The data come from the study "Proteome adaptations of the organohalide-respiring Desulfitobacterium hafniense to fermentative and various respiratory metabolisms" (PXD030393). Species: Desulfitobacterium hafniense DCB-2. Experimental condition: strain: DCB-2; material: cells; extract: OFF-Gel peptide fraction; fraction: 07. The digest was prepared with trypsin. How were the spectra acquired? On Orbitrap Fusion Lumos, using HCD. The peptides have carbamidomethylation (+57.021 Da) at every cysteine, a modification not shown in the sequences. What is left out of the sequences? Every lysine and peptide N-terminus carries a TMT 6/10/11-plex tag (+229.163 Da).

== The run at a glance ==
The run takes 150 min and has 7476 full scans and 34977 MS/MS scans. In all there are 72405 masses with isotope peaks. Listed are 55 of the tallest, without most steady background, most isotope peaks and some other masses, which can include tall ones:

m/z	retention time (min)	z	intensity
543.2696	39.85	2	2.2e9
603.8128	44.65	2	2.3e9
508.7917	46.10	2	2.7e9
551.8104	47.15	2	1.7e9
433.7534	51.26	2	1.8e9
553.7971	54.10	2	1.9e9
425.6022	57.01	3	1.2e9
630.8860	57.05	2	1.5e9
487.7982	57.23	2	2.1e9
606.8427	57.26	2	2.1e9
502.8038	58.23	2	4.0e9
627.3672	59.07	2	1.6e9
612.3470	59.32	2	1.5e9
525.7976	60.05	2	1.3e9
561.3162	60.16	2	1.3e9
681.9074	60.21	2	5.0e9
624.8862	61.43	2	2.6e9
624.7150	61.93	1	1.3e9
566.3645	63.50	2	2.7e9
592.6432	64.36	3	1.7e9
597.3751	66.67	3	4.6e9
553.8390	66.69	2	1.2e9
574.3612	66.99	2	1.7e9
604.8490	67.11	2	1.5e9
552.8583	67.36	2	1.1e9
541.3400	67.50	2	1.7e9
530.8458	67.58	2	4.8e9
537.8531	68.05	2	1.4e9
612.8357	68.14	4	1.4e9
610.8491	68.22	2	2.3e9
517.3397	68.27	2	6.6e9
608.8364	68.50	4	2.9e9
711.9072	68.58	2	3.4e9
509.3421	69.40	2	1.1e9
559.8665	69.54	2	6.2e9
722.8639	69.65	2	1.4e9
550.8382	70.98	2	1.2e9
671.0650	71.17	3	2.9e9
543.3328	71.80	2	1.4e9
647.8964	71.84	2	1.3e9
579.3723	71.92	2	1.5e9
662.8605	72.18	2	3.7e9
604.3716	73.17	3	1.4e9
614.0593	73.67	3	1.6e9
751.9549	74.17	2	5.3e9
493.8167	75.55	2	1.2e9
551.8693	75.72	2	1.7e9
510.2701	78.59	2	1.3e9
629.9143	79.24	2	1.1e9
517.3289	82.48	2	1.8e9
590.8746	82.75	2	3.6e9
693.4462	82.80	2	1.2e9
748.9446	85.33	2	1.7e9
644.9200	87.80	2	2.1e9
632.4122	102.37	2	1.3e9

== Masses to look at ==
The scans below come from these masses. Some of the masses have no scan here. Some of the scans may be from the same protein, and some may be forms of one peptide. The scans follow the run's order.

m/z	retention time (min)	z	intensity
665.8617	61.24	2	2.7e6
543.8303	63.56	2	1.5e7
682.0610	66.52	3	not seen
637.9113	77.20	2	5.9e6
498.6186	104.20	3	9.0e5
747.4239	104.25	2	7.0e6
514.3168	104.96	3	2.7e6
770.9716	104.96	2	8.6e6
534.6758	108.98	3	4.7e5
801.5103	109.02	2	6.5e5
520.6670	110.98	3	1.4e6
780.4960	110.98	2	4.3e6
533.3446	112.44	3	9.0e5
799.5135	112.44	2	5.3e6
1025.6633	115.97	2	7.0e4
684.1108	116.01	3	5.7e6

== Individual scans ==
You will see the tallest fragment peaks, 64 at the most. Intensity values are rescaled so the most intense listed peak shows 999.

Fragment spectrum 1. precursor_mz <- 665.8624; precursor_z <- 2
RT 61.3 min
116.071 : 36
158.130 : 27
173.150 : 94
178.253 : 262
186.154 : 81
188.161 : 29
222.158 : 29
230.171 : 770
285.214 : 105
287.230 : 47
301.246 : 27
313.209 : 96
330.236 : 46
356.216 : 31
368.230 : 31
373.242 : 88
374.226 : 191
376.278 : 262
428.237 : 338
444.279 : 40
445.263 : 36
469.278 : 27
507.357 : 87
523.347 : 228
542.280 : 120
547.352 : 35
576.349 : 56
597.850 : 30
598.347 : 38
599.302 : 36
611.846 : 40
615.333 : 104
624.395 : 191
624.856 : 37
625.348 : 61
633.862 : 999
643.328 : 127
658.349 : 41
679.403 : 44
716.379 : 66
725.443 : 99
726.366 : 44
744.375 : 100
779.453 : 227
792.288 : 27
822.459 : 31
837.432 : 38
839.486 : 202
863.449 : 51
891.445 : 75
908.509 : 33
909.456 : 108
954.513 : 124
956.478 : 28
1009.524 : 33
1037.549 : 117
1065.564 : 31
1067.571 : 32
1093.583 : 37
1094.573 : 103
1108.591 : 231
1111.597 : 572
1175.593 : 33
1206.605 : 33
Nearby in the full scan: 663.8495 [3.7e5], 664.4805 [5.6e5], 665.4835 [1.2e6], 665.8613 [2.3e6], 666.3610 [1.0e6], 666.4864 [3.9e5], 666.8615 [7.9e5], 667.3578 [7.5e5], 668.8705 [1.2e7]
Marked peaks:
cleaved tag 230.171
y1 376.278
b2-CH4SO 428.237
y2 523.347
b3-CH4SO 542.280
y3 624.395
precursor-CH4SO++ 633.862
b4-CH4SO 643.328
y4 725.443
b5-CH4SO 744.375
y5-NH3 822.459
y5 839.486
b6-CH4SO 891.445
y6 954.513
Top hit: M(ox)DNTTFK
How sure: 0.99
Also possible: none

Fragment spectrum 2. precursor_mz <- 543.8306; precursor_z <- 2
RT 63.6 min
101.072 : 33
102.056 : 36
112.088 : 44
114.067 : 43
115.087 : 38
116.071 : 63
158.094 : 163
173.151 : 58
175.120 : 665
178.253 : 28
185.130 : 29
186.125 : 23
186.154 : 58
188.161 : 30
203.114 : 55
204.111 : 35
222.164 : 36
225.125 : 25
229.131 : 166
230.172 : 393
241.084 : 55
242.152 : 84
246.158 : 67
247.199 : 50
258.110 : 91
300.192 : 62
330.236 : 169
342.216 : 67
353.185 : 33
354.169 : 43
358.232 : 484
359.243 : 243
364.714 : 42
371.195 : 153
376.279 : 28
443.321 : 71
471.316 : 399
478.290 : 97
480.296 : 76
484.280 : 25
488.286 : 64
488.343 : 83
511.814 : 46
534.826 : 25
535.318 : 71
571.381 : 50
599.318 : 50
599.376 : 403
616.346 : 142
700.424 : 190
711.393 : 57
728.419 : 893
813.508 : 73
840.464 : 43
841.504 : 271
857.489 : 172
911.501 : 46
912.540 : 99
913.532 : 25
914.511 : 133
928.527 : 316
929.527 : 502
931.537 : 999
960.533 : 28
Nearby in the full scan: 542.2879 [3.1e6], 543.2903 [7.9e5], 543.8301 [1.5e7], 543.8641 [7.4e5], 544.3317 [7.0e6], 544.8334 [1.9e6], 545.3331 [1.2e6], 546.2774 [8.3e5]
Marked peaks:
imm. Q 101.072
imm. E 102.056
imm. R-NH3 112.088
y1-NH3 158.094
y1 175.120
internal LA 185.130
y2-NH3 229.131
cleaved tag 230.172
internal IQ 242.152
y2 246.158
internal QE 258.110
a1 330.236
y3-NH3 342.216
internal IQE-H2O 353.185
b1 358.232
y3 359.243
internal IQE 371.195
a2 443.321
b2 471.316
internal IQEL 484.280
y4 488.286
precursor-H2O++ 534.826
precursor-NH3++ 535.318
a3 571.381
y5-NH3 599.318
b3 599.376
y5 616.346
a4 700.424
b4-NH3 711.393
b4 728.419
a5 813.508
b5 841.504
b6 912.540
Top hit: QIQELAR
How sure: 0.90
Also possible: none

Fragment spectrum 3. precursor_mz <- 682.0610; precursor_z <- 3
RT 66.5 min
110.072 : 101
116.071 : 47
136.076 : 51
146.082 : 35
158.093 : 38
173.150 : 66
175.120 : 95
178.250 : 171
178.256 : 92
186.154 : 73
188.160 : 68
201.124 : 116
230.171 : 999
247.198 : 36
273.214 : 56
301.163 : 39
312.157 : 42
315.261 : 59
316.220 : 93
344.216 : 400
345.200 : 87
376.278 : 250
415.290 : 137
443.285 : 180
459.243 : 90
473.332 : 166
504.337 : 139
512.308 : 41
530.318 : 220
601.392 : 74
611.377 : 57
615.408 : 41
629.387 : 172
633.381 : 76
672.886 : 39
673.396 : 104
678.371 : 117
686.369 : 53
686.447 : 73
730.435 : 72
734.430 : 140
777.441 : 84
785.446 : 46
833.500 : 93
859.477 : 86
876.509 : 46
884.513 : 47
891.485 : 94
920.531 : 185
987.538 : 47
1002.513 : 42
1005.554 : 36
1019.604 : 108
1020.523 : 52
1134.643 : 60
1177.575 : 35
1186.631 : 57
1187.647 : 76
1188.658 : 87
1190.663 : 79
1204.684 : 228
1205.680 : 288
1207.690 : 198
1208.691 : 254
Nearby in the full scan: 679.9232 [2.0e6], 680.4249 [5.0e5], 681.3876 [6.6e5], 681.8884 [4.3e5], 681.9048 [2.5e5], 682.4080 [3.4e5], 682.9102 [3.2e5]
Marked peaks: -
Top hit: no peptide assigned

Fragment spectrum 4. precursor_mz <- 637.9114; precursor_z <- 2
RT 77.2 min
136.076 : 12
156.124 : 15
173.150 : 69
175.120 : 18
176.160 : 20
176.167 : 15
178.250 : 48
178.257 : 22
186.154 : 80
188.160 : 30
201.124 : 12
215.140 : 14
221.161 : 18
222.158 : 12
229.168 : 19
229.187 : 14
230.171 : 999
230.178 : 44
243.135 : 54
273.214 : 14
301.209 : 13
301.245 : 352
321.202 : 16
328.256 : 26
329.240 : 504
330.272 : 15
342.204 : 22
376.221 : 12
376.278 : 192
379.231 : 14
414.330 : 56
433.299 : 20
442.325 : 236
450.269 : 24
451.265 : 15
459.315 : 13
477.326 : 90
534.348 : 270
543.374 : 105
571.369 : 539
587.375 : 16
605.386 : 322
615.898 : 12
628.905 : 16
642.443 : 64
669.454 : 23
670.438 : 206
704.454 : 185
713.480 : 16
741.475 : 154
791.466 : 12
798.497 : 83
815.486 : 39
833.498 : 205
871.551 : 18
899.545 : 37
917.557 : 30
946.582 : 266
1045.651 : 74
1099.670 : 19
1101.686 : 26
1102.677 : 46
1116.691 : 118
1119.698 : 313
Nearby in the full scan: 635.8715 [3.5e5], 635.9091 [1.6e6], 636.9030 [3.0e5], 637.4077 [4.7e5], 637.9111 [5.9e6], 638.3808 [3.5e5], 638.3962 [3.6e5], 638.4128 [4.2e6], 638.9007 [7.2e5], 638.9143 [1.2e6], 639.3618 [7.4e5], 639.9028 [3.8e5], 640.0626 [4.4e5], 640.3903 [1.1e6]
Marked peaks:
internal IE-CO 215.140
cleaved tag 230.171
internal IE 243.135
a1 301.245
b1 329.240
internal IEV 342.204
y1 376.278
a2 414.330
b2 442.325
y2-H2O 459.315
y2 477.326
y3 534.348
a3 543.374
b3 571.369
y4-H2O 587.375
y4 605.386
precursor-H2O++ 628.905
a4 642.443
b4 670.438
y5 704.454
a5 713.480
b5 741.475
b6 798.497
y6-H2O 815.486
y6 833.498
a7 871.551
b7 899.545
y7 946.582
Top hit: VIEVAGTK
How sure: 0.99
Also possible: none

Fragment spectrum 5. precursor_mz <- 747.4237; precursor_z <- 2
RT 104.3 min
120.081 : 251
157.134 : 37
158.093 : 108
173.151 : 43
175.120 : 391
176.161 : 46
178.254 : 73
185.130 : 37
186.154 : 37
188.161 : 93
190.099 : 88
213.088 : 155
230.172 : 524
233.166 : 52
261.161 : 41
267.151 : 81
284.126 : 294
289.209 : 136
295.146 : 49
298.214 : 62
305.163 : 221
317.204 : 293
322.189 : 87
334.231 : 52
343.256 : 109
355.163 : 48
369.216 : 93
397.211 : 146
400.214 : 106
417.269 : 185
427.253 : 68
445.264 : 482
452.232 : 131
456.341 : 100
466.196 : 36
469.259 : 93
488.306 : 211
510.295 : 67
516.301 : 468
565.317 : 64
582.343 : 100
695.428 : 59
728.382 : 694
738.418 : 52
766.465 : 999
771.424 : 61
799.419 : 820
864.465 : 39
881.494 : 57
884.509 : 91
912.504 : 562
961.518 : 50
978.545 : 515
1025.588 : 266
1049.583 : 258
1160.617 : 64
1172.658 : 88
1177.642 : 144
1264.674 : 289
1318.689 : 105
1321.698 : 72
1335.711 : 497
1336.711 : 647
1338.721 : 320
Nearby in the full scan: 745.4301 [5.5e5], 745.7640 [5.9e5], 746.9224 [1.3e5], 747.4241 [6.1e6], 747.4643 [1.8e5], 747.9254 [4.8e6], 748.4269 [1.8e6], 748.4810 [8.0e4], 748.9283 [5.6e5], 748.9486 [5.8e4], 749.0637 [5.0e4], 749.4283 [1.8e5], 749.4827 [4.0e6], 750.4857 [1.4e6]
Marked peaks:
imm. F 120.081
internal AI-CO 157.134
y1-NH3 158.093
y1 175.120
internal AI 185.130
internal PD 213.088
cleaved tag 230.172
internal LF-CO 233.166
internal LF 261.161
internal FF-CO 267.151
internal APD 284.126
a1 289.209
internal FF 295.146
internal AIL 298.214
y2-NH3 305.163
b1 317.204
y2 322.189
internal APDA 355.163
internal PDAI 397.211
a2 417.269
b2-H2O 427.253
b2 445.264
y3-NH3 452.232
y3 469.259
a3 488.306
internal PDAIL 510.295
b3 516.301
y4-NH3 565.317
y4 582.343
y5 695.428
b5 728.382
precursor-H2O++ 738.418
y6 766.465
a6 771.424
b6 799.419
y7-NH3 864.465
y7 881.494
a7 884.509
b7 912.504
y8-NH3 961.518
y8 978.545
b8 1025.588
y9 1049.583
y10-NH3 1160.617
b9 1172.658
y10 1177.642
Top hit: SQAPDAILFFR
How sure: 0.99
Also possible: none

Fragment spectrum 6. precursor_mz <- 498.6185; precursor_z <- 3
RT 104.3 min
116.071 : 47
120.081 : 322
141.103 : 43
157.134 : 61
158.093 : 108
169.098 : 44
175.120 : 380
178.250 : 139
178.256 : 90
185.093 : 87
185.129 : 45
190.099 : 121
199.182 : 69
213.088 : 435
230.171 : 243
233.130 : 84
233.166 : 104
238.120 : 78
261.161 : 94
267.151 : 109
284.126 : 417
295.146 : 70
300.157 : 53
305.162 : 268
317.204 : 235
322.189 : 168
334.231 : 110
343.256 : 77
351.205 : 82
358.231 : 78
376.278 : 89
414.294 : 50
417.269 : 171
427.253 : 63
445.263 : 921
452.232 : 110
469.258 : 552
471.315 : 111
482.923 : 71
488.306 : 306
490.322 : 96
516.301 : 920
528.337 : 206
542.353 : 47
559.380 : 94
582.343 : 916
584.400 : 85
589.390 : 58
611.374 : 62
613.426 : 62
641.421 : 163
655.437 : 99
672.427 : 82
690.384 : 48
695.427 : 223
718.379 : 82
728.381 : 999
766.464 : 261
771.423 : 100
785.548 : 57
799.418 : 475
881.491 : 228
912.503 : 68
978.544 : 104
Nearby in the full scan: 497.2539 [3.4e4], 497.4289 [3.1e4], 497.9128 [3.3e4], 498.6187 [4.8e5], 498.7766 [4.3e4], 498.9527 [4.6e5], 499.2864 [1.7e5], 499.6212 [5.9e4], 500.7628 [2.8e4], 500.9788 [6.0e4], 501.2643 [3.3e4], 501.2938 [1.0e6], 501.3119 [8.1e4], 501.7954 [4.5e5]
Same neutral mass as scan 5, at another charge and at about the same time. Recurring here: scan 5's y1, y2, y3, y4, y5, y6, y7 and y8.
Marked peaks:
imm. F 120.081
internal AP-CO 141.103
internal AI-CO 157.134
y1-NH3 158.093
internal AP 169.098
y1 175.120
internal PD-CO 185.093
internal AI 185.129
internal PD 213.088
cleaved tag 230.171
internal LF-CO 233.166
internal LF 261.161
internal FF-CO 267.151
internal APD 284.126
internal FF 295.146
internal DAI 300.157
y2-NH3 305.162
b1 317.204
y2 322.189
a2 417.269
b2-H2O 427.253
b2 445.263
y3-NH3 452.232
y3 469.258
a3 488.306
b3 516.301
y4 582.343
y5 695.427
b5 728.381
y6 766.464
a6 771.423
b6 799.418
y7 881.491
b7 912.503
y8 978.544
Top hit: SQAPDAILFFR
How sure: 0.99
Also possible: none

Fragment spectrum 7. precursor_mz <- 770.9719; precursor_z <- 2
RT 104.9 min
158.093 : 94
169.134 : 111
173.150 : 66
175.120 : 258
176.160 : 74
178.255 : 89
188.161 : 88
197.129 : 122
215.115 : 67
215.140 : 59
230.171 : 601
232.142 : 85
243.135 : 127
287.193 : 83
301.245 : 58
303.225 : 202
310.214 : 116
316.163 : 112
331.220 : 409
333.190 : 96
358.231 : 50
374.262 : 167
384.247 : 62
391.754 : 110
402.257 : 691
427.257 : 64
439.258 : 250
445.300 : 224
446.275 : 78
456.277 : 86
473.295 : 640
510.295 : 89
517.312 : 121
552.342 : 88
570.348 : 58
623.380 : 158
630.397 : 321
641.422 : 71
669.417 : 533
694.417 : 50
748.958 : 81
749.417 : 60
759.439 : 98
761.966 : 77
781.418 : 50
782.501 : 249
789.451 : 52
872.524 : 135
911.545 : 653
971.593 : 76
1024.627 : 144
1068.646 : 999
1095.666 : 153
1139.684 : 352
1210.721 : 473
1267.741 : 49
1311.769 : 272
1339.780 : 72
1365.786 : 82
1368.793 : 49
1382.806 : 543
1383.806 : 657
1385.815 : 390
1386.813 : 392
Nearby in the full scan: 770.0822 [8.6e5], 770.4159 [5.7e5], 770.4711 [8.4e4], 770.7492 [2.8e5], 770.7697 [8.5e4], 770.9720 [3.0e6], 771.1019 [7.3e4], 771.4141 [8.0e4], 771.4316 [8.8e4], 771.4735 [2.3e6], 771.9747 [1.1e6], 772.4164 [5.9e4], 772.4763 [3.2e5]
Marked peaks:
y1-NH3 158.093
internal PV-CO 169.134
y1 175.120
internal PV 197.129
y2-NH3 215.115
internal LT 215.140
cleaved tag 230.171
y2 232.142
internal LE 243.135
a1 303.225
internal PVL 310.214
y3-NH3 316.163
b1 331.220
y3 333.190
a2 374.262
b2-H2O 384.247
b2 402.257
internal LEIA 427.257
internal PVLE 439.258
a3 445.300
y4 446.275
b3 473.295
y5 517.312
b4-H2O 552.342
b4 570.348
internal PVLEIA 623.380
y6 630.397
a5 641.422
b5 669.417
y7 759.439
precursor-H2O++ 761.966
b6 782.501
y8 872.524
b7 911.545
y9 971.593
b8 1024.627
y10 1068.646
b9 1095.666
y11 1139.684
y12 1210.721
Top hit: TAAPVLEIALTGR
How sure: 0.99
Also possible: none

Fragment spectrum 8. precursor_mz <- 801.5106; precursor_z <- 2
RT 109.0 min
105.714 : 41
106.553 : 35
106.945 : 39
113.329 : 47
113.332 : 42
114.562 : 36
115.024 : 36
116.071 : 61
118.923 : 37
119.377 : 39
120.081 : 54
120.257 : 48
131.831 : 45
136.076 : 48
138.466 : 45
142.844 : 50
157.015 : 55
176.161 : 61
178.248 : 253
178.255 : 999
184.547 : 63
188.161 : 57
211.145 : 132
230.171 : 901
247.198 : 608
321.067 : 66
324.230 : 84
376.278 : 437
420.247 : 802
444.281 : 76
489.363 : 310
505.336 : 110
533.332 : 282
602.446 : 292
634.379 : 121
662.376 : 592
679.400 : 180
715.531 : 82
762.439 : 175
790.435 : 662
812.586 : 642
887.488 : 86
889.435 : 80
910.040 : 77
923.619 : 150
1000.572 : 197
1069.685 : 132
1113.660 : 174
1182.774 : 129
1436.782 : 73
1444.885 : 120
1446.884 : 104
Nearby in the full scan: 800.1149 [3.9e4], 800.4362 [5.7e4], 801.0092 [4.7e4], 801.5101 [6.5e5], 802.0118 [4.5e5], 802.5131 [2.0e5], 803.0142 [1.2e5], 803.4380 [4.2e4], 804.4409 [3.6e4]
Marked peaks:
internal PL 211.145
cleaved tag 230.171
internal PLL 324.230
y1 376.278
b1 420.247
y2 489.363
a2 505.336
b2 533.332
y3 602.446
a3 634.379
b3 662.376
y4 715.531
a4 762.439
b4 790.435
y5 812.586
b5 887.488
y6-NH3 923.619
b6 1000.572
y7 1069.685
b7 1113.660
y8 1182.774
Top hit: W(kyn)IEQPLLLK
How sure: 0.90
Also possible: none

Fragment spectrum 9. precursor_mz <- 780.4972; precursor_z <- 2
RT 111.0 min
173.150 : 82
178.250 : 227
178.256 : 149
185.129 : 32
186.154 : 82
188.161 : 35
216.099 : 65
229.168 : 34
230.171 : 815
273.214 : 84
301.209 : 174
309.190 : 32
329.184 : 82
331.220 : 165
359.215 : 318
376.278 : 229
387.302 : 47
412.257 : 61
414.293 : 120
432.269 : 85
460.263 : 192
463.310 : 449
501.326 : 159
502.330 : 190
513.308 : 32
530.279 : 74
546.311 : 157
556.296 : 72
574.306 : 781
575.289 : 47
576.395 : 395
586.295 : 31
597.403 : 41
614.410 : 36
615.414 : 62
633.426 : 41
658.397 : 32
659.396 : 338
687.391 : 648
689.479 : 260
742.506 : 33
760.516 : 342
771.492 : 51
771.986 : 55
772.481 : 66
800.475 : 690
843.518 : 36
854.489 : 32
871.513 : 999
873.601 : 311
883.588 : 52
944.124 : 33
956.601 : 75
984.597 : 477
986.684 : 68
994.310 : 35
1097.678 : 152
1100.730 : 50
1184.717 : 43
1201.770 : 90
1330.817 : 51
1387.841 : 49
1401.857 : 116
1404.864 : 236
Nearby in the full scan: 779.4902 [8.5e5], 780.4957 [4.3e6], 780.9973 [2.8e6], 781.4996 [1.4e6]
Marked peaks:
internal LA 185.129
internal TN 216.099
cleaved tag 230.171
internal TNI 329.184
a1 331.220
b1 359.215
y1 376.278
internal NILA 412.257
a2 432.269
b2 460.263
y2 463.310
a3 546.311
b3-H2O 556.296
b3 574.306
y3 576.395
a4 659.396
b4 687.391
y4 689.479
y5-H2O 742.506
y5 760.516
precursor-H2O++ 771.492
precursor-NH3++ 771.986
a5 772.481
b5 800.475
a6 843.518
b6-NH3 854.489
b6 871.513
y6 873.601
a7 956.601
b7 984.597
y7 986.684
b8 1097.678
y8 1100.730
b9 1184.717
y9 1201.770
Top hit: ETNILAIISK
How sure: 0.99
Also possible: none

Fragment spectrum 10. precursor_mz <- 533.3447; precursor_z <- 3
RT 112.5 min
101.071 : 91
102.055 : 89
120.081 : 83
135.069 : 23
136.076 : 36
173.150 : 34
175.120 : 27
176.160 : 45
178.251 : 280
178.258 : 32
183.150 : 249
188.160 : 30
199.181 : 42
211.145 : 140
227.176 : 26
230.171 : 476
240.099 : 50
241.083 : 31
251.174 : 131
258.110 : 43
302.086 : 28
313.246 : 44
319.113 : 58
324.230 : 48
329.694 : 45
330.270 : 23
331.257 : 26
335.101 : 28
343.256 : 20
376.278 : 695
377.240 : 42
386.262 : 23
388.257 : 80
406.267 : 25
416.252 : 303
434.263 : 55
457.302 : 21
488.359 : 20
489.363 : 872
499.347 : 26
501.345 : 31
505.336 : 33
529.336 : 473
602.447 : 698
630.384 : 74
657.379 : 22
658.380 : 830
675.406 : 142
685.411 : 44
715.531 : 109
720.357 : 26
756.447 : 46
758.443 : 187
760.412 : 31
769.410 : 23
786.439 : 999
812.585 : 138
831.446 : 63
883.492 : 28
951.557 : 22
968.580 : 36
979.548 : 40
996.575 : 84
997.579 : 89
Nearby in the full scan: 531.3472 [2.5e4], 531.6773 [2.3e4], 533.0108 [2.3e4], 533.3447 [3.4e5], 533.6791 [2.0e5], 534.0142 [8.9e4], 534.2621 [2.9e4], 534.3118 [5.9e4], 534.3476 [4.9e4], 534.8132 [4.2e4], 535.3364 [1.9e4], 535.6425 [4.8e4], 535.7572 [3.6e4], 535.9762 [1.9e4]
Compared with scan 8, the neutral mass is about 3.99 Da lighter. The peaks in common include scan 8's y1, y2, y3, y4 and y5. Shifted by that mass: that scan's b1 to 416.252, b2 to 529.336, b3 to 658.380, b4 to 786.439, b5 to 883.492.
Marked peaks:
imm. Q 101.071
imm. E 102.055
internal PL-CO 183.150
internal LL-CO 199.181
internal PL 211.145
internal LL 227.176
cleaved tag 230.171
internal EQ-H2O 240.099
internal EQ 258.110
internal PLL 324.230
y1 376.278
a1 388.257
b1 416.252
y2 489.363
a2 501.345
b2 529.336
y3 602.447
a3 630.384
b3 658.380
y4 715.531
a4 758.443
b4-NH3 769.410
b4 786.439
y5 812.585
b5 883.492
a6 968.580
b6-NH3 979.548
b6 996.575
b6 iso1 997.579
Top hit: WIEQPLLLK
How sure: 0.99
Also possible: none

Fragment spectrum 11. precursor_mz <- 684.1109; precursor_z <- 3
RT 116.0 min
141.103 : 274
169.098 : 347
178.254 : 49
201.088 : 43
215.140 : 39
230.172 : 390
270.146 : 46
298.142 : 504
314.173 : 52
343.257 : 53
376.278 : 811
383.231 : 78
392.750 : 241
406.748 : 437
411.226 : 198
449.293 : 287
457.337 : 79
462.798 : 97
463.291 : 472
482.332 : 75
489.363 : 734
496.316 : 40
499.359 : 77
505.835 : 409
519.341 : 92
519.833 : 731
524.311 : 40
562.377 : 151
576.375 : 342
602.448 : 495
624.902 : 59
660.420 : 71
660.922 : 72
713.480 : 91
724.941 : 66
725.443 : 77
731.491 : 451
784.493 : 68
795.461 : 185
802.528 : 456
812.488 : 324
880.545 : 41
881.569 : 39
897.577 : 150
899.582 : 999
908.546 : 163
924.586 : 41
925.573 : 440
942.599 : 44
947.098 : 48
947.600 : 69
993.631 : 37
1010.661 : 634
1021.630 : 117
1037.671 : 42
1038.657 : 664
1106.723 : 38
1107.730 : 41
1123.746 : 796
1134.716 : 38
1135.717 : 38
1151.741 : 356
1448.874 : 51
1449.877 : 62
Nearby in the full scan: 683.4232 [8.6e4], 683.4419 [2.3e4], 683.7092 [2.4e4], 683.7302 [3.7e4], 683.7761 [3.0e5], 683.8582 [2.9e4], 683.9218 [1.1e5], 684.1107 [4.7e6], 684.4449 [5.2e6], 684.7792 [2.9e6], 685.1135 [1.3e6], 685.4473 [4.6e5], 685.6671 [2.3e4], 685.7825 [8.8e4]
Marked peaks:
internal PA-CO 141.103
internal PA 169.098
internal AE 201.088
cleaved tag 230.172
internal PAE 298.142
internal AEL 314.173
b1 343.257
y1 376.278
b5++ 406.748
internal LPAE 411.226
b6++ 463.291
b2-NH3 482.332
y2 489.363
b2 499.359
b7++ 519.833
internal PAELL 524.311
b8++ 576.375
y3 602.448
b9++ 624.902
b10++ 660.420
b10++ iso1 660.922
y4-H2O 713.480
b11++ 724.941
b11++ iso1 725.443
y4 731.491
a5 784.493
b5-NH3 795.461
y5 802.528
b5 812.488
y6-H2O 881.569
a6 897.577
y6 899.582
b6-NH3 908.546
b6 925.573
a7 1010.661
b7-NH3 1021.630
b7 1038.657
a8 1123.746
b8-NH3 1134.716
b8-NH3 iso1 1135.717
b8 1151.741
b11 1448.874
b11 iso1 1449.877
Top hit: IRPSELLLPAELLK
How sure: 0.99
Also possible: none

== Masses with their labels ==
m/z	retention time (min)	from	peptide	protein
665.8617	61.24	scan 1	M(ox)DNTTFK	Thioredoxin (B8FWY4)
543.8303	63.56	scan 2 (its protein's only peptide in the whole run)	QIQELAR	Cobyrinic acid ac-diamide synthase (B8FRP9) (rests on one peptide)
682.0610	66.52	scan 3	unlabelled	-
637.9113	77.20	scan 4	VIEVAGTK	Thioredoxin (B8FWY4)
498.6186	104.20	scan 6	SQAPDAILFFR	mutS
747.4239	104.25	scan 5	SQAPDAILFFR	mutS
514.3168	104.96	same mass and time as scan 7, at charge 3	TAAPVLEIALTGR	mutS
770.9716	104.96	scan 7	TAAPVLEIALTGR	mutS
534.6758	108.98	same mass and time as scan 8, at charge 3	W(kyn)IEQPLLLK	mutS
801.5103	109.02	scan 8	W(kyn)IEQPLLLK	mutS
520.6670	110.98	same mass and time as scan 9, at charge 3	ETNILAIISK	Thioredoxin (B8FWY4)
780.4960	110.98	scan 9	ETNILAIISK	Thioredoxin (B8FWY4)
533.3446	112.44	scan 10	WIEQPLLLK	mutS
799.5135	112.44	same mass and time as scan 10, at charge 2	WIEQPLLLK	mutS
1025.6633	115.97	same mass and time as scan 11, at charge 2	IRPSELLLPAELLK	mutS
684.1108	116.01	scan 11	IRPSELLLPAELLK	mutS

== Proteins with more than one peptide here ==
- Scans 1, 4 and 9: 3 peptides of Thioredoxin (Dhaf_0807, B8FWY4). These scans cover residues 241-250, 434-440 and 452-459 of its 473 residues.
- Scans 5, 6, 7, 8, 10 and 11: 4 peptides of DNA mismatch repair protein MutS (mutS, B8FWE9). These scans cover residues 14-24, 38-50, 162-175 and 293-301 of its 850 residues.